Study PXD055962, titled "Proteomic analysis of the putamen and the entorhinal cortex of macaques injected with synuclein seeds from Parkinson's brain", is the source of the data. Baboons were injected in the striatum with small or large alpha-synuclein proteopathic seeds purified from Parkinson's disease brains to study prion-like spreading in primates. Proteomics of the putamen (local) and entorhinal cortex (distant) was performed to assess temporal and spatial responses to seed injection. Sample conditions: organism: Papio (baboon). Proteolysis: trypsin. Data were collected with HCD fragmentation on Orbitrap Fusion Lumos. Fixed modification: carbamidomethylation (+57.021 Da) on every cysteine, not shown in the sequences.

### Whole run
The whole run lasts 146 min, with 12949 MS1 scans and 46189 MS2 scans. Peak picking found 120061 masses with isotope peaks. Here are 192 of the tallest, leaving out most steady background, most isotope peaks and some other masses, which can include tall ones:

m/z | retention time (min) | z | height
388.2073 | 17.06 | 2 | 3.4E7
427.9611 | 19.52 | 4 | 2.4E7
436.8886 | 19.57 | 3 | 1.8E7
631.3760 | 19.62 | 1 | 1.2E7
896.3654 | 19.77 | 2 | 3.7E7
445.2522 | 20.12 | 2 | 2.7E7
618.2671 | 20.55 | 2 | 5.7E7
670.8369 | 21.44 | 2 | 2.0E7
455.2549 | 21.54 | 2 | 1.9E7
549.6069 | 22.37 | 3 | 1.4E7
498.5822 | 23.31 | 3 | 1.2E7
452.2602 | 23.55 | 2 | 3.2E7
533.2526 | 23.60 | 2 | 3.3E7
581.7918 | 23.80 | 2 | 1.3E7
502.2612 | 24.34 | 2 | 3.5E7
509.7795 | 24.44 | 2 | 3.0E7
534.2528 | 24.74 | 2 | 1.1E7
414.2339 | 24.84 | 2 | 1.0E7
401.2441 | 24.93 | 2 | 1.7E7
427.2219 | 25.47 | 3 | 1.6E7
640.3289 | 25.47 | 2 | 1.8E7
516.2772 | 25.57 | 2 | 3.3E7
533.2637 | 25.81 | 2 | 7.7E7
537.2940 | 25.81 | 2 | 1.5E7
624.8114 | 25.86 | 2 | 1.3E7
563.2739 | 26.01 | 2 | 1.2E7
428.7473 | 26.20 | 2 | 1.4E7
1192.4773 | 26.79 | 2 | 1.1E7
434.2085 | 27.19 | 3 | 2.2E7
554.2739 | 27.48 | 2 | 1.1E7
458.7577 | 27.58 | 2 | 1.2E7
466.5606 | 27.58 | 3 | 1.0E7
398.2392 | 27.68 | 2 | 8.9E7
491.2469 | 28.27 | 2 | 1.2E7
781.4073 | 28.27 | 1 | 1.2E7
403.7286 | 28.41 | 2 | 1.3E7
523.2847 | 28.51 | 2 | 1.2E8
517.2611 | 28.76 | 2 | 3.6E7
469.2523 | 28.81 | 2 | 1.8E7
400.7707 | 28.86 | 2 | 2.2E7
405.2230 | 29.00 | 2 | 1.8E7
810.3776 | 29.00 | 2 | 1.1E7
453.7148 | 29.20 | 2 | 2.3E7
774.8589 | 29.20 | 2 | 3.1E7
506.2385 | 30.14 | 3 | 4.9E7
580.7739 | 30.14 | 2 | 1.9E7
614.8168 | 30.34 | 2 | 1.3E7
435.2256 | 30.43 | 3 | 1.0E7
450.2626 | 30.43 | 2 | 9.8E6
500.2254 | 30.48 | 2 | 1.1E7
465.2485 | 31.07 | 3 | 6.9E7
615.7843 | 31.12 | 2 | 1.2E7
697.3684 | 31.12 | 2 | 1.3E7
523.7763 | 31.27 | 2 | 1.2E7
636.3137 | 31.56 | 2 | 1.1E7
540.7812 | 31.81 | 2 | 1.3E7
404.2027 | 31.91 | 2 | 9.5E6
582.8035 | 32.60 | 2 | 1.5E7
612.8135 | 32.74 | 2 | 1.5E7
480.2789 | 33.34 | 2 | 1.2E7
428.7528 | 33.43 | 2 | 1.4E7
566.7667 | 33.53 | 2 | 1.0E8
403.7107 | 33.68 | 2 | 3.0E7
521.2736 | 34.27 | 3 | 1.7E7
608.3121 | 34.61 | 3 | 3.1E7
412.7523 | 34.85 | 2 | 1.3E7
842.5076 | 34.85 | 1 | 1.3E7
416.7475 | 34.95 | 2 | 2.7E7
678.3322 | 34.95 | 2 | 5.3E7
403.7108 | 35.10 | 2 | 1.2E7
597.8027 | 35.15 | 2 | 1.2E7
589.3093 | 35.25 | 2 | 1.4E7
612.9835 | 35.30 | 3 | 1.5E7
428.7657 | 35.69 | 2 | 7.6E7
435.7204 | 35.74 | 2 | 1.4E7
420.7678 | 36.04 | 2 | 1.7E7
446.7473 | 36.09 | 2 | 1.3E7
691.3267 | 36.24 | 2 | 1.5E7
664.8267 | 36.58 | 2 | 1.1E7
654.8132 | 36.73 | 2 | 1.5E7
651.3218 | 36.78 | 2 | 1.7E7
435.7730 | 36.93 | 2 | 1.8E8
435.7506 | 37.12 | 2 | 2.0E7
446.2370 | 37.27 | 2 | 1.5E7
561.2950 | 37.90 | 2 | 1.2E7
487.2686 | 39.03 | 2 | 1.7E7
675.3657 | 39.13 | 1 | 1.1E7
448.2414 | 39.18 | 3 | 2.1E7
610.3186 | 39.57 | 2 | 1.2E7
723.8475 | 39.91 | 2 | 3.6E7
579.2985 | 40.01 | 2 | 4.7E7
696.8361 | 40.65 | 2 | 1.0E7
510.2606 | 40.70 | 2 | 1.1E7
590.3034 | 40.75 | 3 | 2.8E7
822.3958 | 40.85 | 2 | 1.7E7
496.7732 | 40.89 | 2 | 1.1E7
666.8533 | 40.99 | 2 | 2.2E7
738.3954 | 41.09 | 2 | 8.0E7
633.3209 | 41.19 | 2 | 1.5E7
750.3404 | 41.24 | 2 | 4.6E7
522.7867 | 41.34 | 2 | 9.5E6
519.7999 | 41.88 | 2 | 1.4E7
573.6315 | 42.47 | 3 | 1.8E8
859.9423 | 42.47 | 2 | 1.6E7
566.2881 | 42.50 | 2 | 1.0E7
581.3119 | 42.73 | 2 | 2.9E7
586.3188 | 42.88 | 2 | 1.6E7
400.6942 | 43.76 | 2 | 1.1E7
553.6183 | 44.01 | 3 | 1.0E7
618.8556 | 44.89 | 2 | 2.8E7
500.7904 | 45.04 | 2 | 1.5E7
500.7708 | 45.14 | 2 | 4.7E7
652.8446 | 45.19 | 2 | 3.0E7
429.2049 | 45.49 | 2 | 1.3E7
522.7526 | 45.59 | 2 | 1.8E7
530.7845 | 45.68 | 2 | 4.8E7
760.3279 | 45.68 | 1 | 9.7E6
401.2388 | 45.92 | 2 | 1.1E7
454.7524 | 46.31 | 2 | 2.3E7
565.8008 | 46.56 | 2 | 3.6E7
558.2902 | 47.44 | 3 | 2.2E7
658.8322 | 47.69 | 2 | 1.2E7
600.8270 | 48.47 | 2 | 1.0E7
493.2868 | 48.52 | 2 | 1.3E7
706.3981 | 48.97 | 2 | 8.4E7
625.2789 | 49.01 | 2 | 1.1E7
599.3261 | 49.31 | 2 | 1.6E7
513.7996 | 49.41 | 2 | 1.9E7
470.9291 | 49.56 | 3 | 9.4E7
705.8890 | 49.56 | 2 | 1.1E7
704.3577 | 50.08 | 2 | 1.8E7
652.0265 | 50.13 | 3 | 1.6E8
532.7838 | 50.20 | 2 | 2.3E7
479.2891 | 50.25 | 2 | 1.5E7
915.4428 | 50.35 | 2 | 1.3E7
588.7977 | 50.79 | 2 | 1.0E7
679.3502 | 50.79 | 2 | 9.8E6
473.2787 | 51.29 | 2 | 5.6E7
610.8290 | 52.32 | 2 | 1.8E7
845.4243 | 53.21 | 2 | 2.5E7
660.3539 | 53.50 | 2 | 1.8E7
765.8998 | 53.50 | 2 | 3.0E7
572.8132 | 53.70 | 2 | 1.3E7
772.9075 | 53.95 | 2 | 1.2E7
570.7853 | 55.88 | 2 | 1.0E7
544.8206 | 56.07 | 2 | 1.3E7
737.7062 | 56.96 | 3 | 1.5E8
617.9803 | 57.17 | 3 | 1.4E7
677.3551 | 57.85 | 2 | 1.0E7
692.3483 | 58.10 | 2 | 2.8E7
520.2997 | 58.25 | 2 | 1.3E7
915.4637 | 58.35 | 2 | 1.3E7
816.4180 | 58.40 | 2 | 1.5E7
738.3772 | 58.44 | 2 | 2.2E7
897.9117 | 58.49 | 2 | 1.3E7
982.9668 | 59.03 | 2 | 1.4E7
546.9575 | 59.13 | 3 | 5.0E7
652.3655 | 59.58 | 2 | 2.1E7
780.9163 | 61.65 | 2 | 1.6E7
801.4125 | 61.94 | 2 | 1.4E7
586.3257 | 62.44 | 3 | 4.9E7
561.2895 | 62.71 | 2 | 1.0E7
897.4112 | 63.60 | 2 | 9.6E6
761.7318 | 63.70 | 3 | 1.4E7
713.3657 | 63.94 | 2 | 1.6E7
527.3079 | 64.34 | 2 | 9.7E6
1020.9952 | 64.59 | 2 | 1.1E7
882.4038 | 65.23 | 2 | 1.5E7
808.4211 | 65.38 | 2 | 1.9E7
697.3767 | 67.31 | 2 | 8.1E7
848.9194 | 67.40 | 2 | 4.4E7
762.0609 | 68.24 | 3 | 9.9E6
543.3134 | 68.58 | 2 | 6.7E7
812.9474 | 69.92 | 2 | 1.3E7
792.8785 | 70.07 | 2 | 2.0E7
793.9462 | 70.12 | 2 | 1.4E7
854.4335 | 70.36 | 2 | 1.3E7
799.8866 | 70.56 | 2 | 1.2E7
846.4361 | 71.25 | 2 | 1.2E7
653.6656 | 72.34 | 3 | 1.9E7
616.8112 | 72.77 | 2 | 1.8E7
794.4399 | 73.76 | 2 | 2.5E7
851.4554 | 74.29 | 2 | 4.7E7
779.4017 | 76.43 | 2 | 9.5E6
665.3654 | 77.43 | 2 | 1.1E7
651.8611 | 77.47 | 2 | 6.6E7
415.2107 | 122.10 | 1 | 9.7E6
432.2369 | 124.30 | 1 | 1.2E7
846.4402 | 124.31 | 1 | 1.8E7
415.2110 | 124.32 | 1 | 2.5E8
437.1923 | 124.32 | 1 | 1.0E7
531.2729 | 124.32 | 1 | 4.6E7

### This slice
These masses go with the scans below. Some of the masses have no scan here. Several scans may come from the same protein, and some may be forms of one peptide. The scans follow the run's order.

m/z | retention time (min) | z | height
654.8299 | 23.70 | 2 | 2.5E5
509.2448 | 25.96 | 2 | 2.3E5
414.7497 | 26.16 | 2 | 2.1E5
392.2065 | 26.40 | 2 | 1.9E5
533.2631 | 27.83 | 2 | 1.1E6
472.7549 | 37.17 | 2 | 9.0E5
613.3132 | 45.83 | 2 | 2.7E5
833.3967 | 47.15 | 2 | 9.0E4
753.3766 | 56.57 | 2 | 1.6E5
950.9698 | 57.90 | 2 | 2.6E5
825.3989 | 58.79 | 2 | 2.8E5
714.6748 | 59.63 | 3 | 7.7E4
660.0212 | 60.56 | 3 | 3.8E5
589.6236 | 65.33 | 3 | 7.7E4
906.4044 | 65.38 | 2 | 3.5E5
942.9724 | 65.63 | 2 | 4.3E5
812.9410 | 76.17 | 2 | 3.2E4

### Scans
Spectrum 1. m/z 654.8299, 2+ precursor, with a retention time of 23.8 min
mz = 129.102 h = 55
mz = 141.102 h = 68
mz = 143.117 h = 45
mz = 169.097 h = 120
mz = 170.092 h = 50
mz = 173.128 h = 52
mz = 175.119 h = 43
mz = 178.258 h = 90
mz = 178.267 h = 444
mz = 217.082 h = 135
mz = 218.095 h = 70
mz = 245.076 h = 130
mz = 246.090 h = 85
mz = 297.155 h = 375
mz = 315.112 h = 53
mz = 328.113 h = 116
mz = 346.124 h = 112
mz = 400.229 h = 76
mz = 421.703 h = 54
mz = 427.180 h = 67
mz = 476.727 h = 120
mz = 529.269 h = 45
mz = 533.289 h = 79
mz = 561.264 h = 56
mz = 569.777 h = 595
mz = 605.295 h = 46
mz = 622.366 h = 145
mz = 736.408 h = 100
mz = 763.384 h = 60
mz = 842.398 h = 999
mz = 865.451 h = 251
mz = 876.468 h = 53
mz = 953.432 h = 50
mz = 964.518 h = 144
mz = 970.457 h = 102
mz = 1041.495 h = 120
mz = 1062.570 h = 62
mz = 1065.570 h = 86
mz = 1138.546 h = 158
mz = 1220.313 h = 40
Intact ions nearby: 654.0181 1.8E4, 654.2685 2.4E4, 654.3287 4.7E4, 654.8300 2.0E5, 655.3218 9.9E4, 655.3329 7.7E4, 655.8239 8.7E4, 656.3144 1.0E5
Explained peaks:
y1 175.12
y4 400.23
y5 529.27
y8 842.40
y8²⁺ 421.70
y9 970.46
y10 1041.50
y11 1138.55
y11²⁺ 569.78
y12²⁺ 605.30
y9-NH3 953.43
y9-H2O²⁺ 476.73
y11-NH3²⁺ 561.26
a2 143.12
int(AP-CO) 141.10
int(AP) 169.10
int(SE) 217.08
int(PAQ) 297.16
int(SEE-H2O) 328.11
int(SEE) 346.12
Candidate: VAPAQPSEEGPAR, probability 99%

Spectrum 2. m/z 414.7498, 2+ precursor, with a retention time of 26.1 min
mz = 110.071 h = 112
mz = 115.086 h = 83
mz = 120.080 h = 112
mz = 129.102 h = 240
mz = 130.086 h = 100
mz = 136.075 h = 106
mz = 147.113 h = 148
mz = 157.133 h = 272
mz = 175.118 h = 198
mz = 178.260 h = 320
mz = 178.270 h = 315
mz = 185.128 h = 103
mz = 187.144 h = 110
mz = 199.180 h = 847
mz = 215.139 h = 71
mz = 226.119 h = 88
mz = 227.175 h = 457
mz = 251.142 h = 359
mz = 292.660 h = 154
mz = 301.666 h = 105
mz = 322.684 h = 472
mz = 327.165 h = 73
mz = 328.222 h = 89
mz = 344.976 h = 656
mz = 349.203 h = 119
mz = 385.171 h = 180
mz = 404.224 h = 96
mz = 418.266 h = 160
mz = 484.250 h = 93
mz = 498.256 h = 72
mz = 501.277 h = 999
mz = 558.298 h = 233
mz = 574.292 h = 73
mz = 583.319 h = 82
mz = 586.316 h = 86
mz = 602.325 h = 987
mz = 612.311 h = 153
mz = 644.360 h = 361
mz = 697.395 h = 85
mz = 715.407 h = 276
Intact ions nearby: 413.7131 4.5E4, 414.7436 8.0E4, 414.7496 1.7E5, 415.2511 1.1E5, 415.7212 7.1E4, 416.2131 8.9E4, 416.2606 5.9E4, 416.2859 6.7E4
Explained peaks:
y1 175.12
y3 404.22
y4 501.28
y4²⁺ 251.14
y5 602.33
y5²⁺ 301.67
y6 715.41
b2 227.18
b3 328.22
y4-NH3 484.25
y5-H2O²⁺ 292.66
y6-H2O 697.40
y6-H2O²⁺ 349.20
a2 199.18
int(LT-CO) 187.14
int(LT) 215.14
int(PQ) 226.12
int(TPQ) 327.17
Candidate: LLTPQTR, probability 99%

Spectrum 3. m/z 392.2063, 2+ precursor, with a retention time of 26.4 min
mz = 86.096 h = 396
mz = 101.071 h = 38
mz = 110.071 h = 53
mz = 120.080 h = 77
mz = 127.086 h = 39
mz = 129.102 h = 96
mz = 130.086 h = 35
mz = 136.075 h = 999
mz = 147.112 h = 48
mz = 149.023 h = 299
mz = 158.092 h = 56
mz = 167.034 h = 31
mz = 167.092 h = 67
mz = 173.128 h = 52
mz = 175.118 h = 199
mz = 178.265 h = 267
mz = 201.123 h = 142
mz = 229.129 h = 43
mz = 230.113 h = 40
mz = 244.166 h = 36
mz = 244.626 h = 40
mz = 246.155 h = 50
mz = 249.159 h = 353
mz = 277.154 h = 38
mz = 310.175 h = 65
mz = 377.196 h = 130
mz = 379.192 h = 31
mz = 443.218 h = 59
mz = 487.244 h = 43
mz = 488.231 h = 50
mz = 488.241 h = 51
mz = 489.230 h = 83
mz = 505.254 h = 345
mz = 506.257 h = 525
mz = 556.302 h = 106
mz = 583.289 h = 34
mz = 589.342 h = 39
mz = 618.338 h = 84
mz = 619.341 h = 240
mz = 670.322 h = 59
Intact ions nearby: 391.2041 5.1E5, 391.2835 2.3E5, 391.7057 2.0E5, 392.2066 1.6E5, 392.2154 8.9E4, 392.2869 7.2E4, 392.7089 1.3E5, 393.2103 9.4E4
Explained peaks:
y1 147.11
y2 310.18
y5 583.29
y6 670.32
b2 201.12
y1-H2O 129.10
y1-NH3 130.09
a2 173.13
a3 244.17
int(SAA) 230.11
L/I immonium 86.10
Y immonium 136.08
Candidate: ISAAMYK, probability 95%

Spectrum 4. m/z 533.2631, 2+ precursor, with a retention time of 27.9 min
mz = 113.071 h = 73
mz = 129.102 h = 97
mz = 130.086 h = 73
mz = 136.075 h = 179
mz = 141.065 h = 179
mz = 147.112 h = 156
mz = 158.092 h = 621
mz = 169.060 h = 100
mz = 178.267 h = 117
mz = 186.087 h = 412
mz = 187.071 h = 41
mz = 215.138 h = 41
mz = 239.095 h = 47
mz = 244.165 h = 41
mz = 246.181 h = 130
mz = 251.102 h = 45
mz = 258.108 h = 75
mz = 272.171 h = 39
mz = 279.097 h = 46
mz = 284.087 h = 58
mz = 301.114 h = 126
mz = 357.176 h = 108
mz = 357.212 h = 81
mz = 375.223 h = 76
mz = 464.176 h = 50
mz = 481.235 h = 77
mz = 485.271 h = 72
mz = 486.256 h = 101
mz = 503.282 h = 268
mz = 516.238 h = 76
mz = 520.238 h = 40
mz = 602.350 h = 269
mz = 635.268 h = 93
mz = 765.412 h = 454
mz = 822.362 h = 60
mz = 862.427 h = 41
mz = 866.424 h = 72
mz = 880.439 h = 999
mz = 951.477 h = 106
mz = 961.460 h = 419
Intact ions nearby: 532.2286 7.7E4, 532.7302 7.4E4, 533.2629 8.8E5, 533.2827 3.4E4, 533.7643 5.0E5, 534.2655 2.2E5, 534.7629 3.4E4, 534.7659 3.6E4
Explained peaks:
y1 147.11
y2 246.18
y3 375.22
y4 503.28
y5 602.35
y6 765.41
y7 880.44
y8 951.48
b2 186.09
b3 301.11
b4 464.18
y1-H2O 129.10
y1-NH3 130.09
y3-H2O 357.21
y4-H2O 485.27
y4-NH3 486.26
y7-H2O 862.43
b2-NH3 169.06
b3-NH3 284.09
a2 158.09
int(AD) 187.07
int(DY-CO) 251.10
int(QE) 258.11
int(DY) 279.10
int(VQE) 357.18
int(YVQE) 520.24
Y immonium 136.08
Candidate: NADYVQEVK, probability 99%

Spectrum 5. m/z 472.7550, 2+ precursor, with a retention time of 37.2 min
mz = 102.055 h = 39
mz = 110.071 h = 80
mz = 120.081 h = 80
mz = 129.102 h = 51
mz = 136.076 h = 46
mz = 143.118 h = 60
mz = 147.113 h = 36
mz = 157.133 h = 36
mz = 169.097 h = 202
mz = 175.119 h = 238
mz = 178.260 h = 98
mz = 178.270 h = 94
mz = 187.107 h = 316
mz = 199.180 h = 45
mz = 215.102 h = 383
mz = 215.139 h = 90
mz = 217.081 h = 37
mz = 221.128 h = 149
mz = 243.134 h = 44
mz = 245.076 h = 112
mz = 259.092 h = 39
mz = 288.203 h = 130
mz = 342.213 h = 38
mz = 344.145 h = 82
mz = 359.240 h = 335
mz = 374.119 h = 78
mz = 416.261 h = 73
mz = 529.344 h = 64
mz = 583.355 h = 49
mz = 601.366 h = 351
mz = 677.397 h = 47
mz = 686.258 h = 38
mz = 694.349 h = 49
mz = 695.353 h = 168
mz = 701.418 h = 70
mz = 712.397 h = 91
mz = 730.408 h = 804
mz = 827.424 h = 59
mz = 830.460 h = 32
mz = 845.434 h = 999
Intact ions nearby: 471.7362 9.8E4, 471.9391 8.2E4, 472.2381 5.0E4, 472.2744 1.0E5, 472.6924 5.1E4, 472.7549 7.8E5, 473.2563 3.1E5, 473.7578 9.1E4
Explained peaks:
y1 175.12
y2 288.20
y3 359.24
y5 601.37
y6 730.41
y7 845.43
b2 215.10
b3 344.15
y3-NH3 342.21
y5-H2O 583.36
y6-H2O 712.40
y7-H2O 827.42
a2 187.11
int(EI-CO) 215.14
int(DE-CO) 217.08
int(EI) 243.13
int(DE) 245.08
int(EE) 259.09
int(DEE) 374.12
E immonium 102.06
Candidate: VDEEIALR, probability 99%

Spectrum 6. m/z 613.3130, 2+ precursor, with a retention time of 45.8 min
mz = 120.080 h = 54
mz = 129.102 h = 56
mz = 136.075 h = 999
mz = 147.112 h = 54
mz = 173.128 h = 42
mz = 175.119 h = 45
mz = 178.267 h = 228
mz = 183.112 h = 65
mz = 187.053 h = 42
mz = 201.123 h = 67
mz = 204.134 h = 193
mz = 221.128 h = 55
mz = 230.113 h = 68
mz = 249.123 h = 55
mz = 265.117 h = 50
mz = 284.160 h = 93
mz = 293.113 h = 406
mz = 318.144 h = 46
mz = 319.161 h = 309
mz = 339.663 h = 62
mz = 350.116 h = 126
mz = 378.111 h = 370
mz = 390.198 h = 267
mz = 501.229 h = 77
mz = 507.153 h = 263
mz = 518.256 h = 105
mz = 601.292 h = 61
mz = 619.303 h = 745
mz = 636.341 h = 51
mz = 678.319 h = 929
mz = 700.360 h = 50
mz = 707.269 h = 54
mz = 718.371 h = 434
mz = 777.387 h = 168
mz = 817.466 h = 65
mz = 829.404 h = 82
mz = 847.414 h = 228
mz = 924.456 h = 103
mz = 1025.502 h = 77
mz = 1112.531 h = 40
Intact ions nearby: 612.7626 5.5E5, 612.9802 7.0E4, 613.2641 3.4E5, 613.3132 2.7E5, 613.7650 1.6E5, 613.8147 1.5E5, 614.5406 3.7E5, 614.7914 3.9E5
Explained peaks:
y1 175.12
y5 678.32
y5²⁺ 339.66
y6 777.39
y7 924.46
y8 1025.50
y9 1112.53
b2 201.12
b2-H2O 183.11
b3-H2O 284.16
a2 173.13
F immonium 120.08
Y immonium 136.08
Candidate: LSTFVPYQDR, probability 99%

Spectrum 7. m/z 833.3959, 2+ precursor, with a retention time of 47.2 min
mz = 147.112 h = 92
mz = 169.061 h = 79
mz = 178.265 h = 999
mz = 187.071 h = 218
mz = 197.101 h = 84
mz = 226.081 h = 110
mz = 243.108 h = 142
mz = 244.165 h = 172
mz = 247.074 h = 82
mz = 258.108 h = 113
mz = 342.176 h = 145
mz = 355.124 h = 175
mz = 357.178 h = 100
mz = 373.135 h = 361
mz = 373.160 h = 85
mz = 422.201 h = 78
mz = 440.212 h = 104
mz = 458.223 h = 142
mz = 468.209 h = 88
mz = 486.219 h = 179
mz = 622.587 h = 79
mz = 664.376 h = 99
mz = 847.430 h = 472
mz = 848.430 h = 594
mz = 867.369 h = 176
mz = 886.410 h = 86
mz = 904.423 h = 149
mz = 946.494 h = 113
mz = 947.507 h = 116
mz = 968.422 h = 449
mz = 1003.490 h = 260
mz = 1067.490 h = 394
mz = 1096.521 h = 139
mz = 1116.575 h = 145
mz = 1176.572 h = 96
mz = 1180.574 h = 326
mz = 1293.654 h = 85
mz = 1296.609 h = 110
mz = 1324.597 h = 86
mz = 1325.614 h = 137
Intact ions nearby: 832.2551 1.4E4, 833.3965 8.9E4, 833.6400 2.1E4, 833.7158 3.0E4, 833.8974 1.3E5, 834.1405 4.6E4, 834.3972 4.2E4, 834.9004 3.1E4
Explained peaks:
y1 147.11
y7 867.37
y8 968.42
y9 1067.49
y10 1180.57
y11 1293.65
b2 187.07
b4 373.14
b5 486.22
y8-CH4SO 904.42
y9-CH4SO 1003.49
y10-CH4SO 1116.58
b2-H2O 169.06
b3-H2O 226.08
b4-H2O 355.12
b5-H2O 468.21
a5 458.22
int(GGEI) 357.18
Candidate: EGGEIIVTDM[Oxidation]DTIEK, probability 99%

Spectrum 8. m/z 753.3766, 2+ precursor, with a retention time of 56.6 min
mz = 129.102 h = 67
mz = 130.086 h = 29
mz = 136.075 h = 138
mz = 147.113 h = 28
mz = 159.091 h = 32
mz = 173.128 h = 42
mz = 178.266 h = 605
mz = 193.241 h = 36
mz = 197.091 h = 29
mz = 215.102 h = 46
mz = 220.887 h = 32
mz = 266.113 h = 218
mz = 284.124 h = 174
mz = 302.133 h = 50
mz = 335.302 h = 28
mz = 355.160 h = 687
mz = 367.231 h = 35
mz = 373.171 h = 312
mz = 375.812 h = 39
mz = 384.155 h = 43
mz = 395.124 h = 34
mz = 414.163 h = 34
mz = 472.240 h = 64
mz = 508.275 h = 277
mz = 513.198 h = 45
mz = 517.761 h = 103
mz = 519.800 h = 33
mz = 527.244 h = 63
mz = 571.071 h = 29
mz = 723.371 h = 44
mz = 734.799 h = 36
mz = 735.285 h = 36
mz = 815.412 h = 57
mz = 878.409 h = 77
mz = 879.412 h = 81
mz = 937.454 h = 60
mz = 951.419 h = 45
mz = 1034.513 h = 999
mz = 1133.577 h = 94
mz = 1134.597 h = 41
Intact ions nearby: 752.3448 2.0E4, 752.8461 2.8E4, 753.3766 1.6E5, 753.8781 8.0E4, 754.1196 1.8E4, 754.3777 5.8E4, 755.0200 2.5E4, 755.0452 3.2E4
Explained peaks:
y1 147.11
y4 508.28
y8 937.45
y9 1034.51
y9²⁺ 517.76
y10 1133.58
b2 215.10
b3 302.13
b4 373.17
b5 472.24
y1-H2O 129.10
y1-NH3 130.09
b2-H2O 197.09
b3-H2O 284.12
b4-H2O 355.16
int(PSDN) 414.16
int(PSDNL) 527.24
Y immonium 136.08
Candidate: [Acetyl]-ATSAVPSDNLPTYK, probability 99%

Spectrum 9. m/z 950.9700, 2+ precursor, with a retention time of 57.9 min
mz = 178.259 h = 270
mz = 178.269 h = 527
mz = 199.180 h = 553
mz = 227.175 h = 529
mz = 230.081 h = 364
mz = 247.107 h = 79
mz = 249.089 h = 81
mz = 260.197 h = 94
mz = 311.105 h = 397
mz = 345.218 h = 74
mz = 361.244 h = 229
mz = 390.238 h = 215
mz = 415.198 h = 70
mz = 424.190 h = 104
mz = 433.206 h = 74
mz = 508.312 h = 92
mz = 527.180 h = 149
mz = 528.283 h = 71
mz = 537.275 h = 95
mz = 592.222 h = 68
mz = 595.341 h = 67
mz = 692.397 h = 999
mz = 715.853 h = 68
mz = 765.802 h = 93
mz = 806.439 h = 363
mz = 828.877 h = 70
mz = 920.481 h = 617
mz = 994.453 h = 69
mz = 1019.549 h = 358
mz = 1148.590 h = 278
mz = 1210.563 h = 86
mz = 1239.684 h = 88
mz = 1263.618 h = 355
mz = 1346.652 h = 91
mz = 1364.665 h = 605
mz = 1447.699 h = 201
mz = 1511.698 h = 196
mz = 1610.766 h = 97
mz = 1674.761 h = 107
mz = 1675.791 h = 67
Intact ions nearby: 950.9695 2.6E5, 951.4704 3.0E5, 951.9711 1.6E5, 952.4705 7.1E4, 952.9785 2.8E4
Explained peaks:
y2 260.20
y3 361.24
y4 508.31
y5 595.34
y6 692.40
y7 806.44
y8 920.48
y9 1019.55
y10 1148.59
y11 1263.62
y12 1364.67
y13 1511.70
y14 1674.76
b2 227.18
b3 390.24
b4 537.28
y12-H2O 1346.65
y13-CH4SO 1447.70
y14-CH4SO 1610.77
y14-H2O²⁺ 828.88
a2 199.18
int(M[Oxidation]T) 249.09
int(YM[Oxidation]) 311.11
int(LYM[Oxidation]) 424.19
int(PSFT) 433.21
int(YM[Oxidation]TD) 527.18
Candidate: ILYM[Oxidation]TDEVNNPSFTIK, probability 75%; alternatively none of these, probability 25%

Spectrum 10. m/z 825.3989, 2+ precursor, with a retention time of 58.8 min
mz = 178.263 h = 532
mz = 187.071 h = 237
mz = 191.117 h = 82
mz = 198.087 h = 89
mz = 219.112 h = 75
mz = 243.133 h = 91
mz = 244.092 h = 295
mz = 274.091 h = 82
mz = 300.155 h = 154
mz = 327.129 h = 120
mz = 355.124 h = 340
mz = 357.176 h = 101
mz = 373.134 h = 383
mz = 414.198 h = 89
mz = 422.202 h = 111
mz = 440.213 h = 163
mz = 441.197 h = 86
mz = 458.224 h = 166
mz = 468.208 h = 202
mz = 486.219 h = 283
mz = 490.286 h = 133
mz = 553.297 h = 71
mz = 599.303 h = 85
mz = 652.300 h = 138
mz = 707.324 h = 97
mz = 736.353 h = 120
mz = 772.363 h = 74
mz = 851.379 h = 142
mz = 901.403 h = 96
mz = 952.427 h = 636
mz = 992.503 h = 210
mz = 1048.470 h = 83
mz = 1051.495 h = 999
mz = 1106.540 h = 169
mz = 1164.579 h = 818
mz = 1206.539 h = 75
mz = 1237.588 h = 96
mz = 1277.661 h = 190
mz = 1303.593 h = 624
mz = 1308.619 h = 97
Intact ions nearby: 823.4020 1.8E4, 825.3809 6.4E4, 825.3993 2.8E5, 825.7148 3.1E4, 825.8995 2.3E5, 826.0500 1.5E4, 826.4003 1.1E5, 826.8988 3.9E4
Against scan 7, this peptide measures about 15.99 Da lighter. Recurring here: that scan's b2, b4 and b5. Moved by the same mass: scan 7's y7 to 851.38, y8 to 952.43, y9 to 1051.50, y10 to 1164.58, y11 to 1277.66.
Explained peaks:
y4 490.29
y6 736.35
y7 851.38
y8 952.43
y9 1051.50
y10 1164.58
y11 1277.66
b2 187.07
b3 244.09
b4 373.13
b5 486.22
b6 599.30
b4-H2O 355.12
b5-H2O 468.21
a5 458.22
int(EI) 243.13
int(GEI) 300.16
int(GGEI) 357.18
Candidate: EGGEIIVTDMDTIEK, probability 99%

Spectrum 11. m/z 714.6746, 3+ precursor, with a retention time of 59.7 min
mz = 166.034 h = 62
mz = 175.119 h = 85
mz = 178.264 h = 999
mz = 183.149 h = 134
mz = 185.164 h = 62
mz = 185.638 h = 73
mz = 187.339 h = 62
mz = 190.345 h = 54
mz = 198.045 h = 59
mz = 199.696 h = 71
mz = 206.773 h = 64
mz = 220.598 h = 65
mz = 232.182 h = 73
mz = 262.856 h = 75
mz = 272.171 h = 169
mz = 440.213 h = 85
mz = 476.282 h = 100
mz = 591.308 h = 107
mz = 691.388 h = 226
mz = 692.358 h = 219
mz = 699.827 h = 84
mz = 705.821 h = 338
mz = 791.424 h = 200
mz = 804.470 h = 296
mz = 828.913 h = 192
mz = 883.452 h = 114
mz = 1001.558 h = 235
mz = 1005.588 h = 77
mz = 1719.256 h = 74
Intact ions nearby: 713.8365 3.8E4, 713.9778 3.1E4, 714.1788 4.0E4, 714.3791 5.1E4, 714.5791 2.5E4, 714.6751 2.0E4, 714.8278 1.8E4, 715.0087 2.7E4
Explained peaks: no assignments
Candidate: not identified

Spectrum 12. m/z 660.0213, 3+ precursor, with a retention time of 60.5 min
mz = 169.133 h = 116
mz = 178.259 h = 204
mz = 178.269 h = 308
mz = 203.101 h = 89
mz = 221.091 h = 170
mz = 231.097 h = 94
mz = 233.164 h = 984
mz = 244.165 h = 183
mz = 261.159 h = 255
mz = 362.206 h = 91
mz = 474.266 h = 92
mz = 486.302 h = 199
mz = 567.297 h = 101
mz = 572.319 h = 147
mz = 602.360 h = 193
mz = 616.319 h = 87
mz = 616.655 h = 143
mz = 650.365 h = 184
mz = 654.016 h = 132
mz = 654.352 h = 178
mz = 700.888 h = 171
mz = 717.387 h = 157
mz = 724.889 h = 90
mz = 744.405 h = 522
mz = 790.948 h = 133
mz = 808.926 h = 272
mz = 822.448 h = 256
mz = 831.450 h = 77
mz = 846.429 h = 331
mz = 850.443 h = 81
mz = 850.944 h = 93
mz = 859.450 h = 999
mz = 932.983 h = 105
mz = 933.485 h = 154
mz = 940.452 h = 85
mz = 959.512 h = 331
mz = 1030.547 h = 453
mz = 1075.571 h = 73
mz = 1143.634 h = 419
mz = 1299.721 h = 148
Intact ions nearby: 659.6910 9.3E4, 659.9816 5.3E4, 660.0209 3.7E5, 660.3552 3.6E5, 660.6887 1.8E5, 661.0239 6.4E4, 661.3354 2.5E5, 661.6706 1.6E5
Explained peaks:
y4 474.27
y5 602.36
y6 717.39
y7 846.43
y8 959.51
y9 1030.55
y10 1143.63
y10²⁺ 572.32
y12 1299.72
y12²⁺ 650.37
y13²⁺ 700.89
y14²⁺ 744.41
y15²⁺ 808.93
y16²⁺ 859.45
y17²⁺ 932.98
b2 261.16
b3 362.21
y16-H2O²⁺ 850.44
y16-NH3²⁺ 850.94
a2 233.16
parent-H2O³⁺ 654.02
int(TE-CO) 203.10
int(TE) 231.10
parent-H2O³⁺ isotope 654.35
y17²⁺ isotope 933.49
Candidate: LFTESTGVLALEDKELGR, probability 99%

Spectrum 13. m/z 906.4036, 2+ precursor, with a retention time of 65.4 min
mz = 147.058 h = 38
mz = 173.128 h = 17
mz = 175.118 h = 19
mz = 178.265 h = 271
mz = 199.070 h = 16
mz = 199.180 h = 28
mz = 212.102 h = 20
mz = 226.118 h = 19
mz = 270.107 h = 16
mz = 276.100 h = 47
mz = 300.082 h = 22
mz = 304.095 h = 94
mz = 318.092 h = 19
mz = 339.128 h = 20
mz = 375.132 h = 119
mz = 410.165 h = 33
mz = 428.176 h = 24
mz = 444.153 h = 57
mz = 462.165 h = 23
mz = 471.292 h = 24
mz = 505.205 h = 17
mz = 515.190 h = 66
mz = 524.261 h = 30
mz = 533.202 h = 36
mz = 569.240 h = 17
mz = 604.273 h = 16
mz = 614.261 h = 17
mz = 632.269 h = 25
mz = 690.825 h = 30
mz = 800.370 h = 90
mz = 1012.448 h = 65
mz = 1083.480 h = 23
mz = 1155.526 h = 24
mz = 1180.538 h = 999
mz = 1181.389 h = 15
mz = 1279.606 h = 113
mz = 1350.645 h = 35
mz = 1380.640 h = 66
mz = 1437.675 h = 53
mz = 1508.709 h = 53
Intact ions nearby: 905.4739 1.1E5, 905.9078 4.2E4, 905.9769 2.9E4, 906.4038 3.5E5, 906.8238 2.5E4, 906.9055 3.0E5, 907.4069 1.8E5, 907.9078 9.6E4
Explained peaks:
y1 175.12
y3 524.26
y8 1083.48
y9 1180.54
y10 1279.61
y11 1350.65
y12 1437.68
y13 1508.71
b2 304.10
b3 375.13
b4 462.17
b5 533.20
b6 632.27
b4-H2O 444.15
b5-H2O 515.19
b6-H2O 614.26
a2 276.10
a5 505.21
a6 604.27
Candidate: CE[Methyl]ASAVPAPDFEWYR, probability 90%

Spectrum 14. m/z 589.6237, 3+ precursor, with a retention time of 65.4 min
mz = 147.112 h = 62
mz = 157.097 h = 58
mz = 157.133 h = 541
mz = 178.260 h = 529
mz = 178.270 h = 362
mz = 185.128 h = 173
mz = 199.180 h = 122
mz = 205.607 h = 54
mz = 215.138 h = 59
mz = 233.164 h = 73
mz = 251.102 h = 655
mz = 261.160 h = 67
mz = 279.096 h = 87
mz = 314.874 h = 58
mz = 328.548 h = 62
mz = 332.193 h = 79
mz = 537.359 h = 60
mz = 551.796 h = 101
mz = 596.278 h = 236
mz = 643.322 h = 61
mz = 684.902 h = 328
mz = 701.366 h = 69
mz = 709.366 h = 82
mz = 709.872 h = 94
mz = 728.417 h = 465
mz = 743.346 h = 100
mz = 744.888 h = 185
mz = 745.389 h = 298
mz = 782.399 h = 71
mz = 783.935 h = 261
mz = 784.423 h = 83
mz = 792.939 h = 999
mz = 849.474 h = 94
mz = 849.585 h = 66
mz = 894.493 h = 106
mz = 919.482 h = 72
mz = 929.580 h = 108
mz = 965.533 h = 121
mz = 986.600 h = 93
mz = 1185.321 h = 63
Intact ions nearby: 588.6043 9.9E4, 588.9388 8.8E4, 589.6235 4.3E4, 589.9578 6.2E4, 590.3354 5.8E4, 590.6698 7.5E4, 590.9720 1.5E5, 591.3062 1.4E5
Explained peaks:
y1 147.11
y8 894.49
y9 965.53
y10²⁺ 551.80
y13²⁺ 709.37
y14²⁺ 744.89
b2 279.10
a2 251.10
y13²⁺ isotope 709.87
y14²⁺ isotope 745.39
Candidate: DYADSIHAIFVETSAK, probability 90%

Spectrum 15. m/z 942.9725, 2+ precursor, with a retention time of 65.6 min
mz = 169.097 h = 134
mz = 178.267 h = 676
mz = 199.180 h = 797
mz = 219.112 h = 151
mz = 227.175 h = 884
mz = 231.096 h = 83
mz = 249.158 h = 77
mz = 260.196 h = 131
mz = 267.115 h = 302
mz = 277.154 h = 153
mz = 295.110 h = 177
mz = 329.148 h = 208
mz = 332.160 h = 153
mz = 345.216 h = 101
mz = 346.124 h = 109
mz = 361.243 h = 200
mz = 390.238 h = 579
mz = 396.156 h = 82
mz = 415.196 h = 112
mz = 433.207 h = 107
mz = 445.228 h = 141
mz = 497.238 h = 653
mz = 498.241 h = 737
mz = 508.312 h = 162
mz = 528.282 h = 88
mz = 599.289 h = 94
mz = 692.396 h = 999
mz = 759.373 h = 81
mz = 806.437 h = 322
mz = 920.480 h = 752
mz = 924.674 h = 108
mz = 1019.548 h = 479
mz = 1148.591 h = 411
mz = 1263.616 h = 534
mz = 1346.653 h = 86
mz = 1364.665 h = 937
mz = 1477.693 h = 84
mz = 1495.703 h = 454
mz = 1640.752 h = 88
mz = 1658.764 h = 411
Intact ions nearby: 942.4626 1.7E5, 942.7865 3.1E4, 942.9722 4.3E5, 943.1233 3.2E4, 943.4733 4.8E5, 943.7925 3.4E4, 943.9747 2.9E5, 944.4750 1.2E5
Explained peaks:
y2 260.20
y3 361.24
y4 508.31
y6 692.40
y7 806.44
y8 920.48
y13 1495.70
y14 1658.76
b2 227.18
b3 390.24
y13-H2O 1477.69
y14-H2O 1640.75
a2 199.18
int(LY-CO) 249.16
int(LY) 277.15
int(PSF) 332.16
int(PSFT) 433.21
Candidate: ILYM[Oxidation]ADEINNPSFTIK, probability 98%

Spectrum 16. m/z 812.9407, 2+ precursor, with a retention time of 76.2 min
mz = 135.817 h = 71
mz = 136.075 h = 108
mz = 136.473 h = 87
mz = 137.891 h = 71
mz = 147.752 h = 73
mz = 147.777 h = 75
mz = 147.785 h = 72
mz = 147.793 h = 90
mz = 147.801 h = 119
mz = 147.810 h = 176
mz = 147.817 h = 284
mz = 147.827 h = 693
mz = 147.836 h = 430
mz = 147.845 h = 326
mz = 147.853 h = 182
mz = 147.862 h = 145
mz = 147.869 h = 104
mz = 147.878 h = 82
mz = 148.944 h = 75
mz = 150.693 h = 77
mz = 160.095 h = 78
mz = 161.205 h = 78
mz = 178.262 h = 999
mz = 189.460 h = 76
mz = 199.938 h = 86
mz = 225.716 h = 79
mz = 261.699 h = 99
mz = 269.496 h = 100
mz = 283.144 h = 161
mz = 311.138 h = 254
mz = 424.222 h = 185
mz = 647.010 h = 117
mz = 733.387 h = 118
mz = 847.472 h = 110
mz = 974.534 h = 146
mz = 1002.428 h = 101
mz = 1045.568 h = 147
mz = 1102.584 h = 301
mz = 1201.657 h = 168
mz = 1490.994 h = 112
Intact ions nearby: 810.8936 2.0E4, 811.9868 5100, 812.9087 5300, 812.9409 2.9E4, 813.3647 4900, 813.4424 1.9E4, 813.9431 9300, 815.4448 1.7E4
Explained peaks:
y6 733.39
y9 974.53
y10 1045.57
y11 1102.58
y12 1201.66
b2 311.14
b3 424.22
a2 283.14
Y immonium 136.08
Candidate: YFLVGAGAIGCE[Methyl]LLK, probability 35%; alternatively none of these, probability 65%

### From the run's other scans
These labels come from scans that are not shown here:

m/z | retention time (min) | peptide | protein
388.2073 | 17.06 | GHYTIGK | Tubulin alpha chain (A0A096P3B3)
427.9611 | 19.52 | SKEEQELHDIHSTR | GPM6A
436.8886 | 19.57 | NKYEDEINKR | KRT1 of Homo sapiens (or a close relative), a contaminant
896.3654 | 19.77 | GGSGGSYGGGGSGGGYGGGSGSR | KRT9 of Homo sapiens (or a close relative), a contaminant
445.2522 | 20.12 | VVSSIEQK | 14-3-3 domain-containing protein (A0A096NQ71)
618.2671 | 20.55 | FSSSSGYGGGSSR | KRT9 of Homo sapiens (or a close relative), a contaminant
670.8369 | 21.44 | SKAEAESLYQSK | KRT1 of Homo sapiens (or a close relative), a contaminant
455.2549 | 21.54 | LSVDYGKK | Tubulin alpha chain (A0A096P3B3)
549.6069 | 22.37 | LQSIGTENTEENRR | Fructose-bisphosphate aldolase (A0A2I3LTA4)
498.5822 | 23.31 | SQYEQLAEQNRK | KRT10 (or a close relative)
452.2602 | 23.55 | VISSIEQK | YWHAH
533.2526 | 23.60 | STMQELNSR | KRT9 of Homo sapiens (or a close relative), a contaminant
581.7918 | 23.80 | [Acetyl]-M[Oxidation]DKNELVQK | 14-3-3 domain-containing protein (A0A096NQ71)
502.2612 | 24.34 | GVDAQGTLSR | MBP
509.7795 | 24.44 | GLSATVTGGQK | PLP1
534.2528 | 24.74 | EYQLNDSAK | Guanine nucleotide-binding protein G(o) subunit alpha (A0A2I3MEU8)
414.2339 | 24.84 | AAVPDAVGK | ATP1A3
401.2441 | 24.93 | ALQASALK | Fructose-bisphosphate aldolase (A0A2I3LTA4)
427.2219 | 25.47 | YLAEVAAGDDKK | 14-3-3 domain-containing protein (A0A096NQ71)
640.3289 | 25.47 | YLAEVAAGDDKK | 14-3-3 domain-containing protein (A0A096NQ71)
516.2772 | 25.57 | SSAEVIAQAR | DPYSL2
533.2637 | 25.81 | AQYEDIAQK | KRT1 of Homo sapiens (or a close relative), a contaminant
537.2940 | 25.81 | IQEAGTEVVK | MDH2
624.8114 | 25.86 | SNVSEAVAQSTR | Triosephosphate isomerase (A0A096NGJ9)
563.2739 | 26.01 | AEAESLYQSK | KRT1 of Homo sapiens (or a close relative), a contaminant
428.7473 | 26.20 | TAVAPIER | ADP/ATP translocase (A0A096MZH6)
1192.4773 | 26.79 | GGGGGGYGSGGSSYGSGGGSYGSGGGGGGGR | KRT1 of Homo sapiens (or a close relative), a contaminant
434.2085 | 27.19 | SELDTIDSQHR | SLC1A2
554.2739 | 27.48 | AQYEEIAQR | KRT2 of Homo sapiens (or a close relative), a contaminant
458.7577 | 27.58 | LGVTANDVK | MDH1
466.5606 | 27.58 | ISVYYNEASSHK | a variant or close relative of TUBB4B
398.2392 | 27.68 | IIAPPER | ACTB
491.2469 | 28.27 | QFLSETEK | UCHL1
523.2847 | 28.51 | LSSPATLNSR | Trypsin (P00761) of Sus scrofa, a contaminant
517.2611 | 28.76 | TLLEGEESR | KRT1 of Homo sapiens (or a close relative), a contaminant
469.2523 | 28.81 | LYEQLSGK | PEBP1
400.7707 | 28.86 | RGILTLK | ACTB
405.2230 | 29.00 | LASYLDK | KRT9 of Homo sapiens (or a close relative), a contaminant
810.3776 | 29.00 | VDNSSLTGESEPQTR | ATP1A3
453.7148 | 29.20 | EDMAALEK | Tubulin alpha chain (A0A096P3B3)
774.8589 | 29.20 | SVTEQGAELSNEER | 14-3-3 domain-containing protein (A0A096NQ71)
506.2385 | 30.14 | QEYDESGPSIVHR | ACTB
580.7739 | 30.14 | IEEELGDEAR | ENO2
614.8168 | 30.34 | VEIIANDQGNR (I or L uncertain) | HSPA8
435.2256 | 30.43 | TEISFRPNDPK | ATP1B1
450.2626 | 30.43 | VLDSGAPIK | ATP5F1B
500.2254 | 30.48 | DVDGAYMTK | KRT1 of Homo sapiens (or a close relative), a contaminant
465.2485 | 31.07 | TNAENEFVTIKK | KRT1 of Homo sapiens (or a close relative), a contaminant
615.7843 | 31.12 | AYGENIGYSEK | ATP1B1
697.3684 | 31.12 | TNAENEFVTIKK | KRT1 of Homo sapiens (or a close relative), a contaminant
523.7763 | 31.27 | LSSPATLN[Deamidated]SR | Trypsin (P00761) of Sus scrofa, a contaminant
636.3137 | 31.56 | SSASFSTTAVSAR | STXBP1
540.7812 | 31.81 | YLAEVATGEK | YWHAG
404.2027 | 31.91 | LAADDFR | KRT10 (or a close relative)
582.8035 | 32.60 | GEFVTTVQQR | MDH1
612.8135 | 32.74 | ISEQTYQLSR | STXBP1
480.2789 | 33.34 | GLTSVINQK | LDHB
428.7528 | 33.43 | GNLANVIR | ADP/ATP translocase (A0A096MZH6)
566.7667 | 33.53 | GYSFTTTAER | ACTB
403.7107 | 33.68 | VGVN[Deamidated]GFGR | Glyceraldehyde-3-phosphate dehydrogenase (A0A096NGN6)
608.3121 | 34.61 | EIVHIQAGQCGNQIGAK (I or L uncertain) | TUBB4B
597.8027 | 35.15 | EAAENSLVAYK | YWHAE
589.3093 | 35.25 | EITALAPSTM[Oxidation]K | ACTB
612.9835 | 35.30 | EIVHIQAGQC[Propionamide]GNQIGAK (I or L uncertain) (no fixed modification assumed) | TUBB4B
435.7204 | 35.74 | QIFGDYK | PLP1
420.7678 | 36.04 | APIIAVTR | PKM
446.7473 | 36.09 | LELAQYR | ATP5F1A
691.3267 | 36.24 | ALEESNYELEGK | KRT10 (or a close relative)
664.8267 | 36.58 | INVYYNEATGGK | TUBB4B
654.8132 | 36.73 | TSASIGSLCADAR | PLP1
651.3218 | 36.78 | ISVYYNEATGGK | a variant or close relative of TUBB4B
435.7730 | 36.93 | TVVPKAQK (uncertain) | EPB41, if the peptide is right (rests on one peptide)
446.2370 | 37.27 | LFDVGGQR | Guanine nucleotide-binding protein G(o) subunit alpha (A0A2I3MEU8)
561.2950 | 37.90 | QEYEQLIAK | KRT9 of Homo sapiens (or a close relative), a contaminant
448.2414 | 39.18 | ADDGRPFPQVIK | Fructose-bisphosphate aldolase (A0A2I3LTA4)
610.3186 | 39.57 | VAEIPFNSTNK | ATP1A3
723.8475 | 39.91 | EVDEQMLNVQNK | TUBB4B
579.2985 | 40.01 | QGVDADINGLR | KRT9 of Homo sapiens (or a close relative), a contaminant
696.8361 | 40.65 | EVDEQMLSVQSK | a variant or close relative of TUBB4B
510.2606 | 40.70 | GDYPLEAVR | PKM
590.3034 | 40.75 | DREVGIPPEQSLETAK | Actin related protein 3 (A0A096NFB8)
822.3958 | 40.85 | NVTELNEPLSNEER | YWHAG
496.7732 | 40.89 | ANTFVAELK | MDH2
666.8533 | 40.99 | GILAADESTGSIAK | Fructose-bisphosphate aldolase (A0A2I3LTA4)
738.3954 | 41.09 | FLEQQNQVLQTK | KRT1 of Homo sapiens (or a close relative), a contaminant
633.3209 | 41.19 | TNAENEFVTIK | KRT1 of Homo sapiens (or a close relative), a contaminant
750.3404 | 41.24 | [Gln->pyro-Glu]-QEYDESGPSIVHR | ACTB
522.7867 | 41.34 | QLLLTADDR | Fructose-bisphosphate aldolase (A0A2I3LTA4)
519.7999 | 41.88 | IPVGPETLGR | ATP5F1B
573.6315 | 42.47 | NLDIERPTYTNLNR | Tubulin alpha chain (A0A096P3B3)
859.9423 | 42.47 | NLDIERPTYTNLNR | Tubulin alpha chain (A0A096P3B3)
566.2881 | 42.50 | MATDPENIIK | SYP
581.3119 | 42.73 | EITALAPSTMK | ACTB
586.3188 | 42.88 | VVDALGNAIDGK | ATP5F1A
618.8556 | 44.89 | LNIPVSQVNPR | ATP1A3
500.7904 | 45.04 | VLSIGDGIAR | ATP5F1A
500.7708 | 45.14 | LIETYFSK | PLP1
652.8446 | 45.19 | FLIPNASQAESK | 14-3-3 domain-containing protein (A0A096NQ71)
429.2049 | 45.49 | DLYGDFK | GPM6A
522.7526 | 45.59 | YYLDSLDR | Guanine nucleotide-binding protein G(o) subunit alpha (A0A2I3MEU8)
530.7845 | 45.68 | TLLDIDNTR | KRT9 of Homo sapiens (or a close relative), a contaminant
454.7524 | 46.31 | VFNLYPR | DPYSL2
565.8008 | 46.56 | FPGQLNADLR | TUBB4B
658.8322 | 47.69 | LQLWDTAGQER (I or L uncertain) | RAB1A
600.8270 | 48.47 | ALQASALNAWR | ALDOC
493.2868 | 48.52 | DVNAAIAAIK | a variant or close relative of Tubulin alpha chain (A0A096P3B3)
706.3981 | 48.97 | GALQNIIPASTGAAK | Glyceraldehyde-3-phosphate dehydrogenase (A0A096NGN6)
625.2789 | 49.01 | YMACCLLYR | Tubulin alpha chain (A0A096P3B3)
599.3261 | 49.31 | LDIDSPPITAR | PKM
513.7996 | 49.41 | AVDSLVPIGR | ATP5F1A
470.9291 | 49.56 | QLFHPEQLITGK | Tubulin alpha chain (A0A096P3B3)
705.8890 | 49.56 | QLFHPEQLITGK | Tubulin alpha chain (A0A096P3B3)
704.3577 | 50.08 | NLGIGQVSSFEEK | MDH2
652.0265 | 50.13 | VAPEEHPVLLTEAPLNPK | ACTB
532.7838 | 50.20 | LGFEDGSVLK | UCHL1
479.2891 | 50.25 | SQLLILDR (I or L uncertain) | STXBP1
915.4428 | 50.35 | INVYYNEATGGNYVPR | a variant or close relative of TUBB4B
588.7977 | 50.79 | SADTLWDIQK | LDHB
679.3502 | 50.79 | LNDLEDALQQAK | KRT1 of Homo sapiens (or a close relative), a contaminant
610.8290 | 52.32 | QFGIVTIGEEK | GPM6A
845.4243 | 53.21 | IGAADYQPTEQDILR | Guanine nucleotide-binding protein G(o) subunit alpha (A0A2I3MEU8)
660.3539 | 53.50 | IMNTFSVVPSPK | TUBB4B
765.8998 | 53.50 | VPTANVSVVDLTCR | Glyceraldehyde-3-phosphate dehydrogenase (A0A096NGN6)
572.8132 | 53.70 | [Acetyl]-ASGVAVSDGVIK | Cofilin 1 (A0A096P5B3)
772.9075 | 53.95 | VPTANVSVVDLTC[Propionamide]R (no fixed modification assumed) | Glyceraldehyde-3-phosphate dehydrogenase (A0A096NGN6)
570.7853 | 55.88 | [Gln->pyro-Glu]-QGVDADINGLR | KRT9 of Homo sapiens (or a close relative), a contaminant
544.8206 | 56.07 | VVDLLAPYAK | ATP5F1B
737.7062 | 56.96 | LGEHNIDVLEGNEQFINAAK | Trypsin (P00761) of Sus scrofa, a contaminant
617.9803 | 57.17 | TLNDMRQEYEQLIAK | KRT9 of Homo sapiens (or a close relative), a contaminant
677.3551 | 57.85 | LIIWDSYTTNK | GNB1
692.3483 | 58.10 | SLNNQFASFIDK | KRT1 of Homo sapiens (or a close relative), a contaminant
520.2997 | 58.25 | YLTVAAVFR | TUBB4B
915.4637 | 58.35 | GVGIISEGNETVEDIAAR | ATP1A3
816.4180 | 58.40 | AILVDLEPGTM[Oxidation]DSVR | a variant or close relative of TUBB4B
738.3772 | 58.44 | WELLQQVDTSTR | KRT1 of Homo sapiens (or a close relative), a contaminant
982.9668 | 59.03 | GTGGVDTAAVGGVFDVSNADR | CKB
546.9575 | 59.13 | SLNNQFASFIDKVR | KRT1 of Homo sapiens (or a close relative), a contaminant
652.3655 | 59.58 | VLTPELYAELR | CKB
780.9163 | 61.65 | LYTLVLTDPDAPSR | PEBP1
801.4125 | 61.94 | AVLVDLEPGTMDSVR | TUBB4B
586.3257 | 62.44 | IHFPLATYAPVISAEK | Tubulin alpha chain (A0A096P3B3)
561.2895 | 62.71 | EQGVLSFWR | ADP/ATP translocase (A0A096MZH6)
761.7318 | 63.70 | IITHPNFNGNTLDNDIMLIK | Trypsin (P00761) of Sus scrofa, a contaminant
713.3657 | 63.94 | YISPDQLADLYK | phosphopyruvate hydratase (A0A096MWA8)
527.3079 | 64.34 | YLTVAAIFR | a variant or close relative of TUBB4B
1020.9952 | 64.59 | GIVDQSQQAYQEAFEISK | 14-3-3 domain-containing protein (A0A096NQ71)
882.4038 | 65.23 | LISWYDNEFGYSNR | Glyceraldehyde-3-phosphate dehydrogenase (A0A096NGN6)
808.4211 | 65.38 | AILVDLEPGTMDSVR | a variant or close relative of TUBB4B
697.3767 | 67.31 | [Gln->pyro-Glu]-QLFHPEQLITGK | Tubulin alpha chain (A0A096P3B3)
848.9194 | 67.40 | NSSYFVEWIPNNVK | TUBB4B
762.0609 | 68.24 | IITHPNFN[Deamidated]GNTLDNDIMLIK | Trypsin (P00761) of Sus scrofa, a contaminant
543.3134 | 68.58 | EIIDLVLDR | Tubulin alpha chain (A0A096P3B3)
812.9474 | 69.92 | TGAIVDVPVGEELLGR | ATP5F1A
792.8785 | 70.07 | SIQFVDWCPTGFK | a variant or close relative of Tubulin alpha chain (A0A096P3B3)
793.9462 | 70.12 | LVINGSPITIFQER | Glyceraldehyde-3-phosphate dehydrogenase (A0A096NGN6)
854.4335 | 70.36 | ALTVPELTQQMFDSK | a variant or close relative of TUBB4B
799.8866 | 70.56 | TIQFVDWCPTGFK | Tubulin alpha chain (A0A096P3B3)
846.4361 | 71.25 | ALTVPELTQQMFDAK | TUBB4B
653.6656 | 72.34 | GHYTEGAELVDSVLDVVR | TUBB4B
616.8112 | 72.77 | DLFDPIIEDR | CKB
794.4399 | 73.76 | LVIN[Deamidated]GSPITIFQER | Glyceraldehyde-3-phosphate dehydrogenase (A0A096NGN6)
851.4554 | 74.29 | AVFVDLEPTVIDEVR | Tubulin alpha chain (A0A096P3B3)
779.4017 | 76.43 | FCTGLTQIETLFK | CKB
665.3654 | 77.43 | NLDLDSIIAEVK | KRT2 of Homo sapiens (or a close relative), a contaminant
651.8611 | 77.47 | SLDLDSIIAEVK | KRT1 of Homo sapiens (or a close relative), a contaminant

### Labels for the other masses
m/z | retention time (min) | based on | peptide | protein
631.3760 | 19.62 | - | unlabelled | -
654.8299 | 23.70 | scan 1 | VAPAQPSEEGPAR | Eukaryotic translation initiation factor 4B (A0A096N615)
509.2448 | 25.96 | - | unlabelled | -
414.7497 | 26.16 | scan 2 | LLTPQTR | PCDH1
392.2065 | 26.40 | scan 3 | ISAAMYK | CYFIP2
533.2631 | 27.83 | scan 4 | NADYVQEVK | VAT1L
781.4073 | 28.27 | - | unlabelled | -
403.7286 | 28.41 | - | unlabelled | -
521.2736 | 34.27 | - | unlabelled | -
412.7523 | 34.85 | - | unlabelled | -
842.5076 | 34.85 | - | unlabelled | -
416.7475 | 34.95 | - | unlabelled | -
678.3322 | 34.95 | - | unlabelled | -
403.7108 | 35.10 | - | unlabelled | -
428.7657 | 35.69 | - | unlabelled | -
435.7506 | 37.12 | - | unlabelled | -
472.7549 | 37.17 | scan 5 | VDEEIALR | PPP3CB
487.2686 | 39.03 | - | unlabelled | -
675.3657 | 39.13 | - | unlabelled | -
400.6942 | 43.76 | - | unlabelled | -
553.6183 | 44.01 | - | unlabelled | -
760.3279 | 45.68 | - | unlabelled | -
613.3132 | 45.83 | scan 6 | LSTFVPYQDR | PCDH1
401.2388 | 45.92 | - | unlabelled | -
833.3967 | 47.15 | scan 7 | EGGEIIVTDM[Oxidation]DTIEK | UBA1
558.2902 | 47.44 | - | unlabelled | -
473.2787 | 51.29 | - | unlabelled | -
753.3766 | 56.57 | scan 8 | [Acetyl]-ATSAVPSDNLPTYK | MRAS
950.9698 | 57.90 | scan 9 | ILYM[Oxidation]TDEVNNPSFTIK (uncertain) | -
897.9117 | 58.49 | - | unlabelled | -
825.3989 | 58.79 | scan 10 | EGGEIIVTDMDTIEK | UBA1
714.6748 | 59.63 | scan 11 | unlabelled | -
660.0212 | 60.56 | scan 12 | LFTESTGVLALEDKELGR | Calcium-dependent secretion activator 1 (A0A2I3NBW1)
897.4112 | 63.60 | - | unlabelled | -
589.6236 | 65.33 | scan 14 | DYADSIHAIFVETSAK | RAB22A
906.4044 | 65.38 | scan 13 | CE[Methyl]ASAVPAPDFEWYR | Ig-like domain-containing protein (A0A8I5NZQ2)
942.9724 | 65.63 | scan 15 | ILYM[Oxidation]ADEINNPSFTIK | a variant or close relative of MT-CO2
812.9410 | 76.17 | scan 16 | YFLVGAGAIGCE[Methyl]LLK (only a guess) | UBA1, if the peptide is right
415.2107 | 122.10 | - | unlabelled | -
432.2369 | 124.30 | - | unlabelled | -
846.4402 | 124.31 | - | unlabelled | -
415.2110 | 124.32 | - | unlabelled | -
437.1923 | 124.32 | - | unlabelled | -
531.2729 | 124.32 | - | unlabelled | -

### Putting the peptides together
- Scans 2 and 6: 2 peptides of Protocadherin 1 (PCDH1, A0A2I3M111, Papio anubis). These scans cover residues 738-744 and 1165-1174 of its 1250 residues.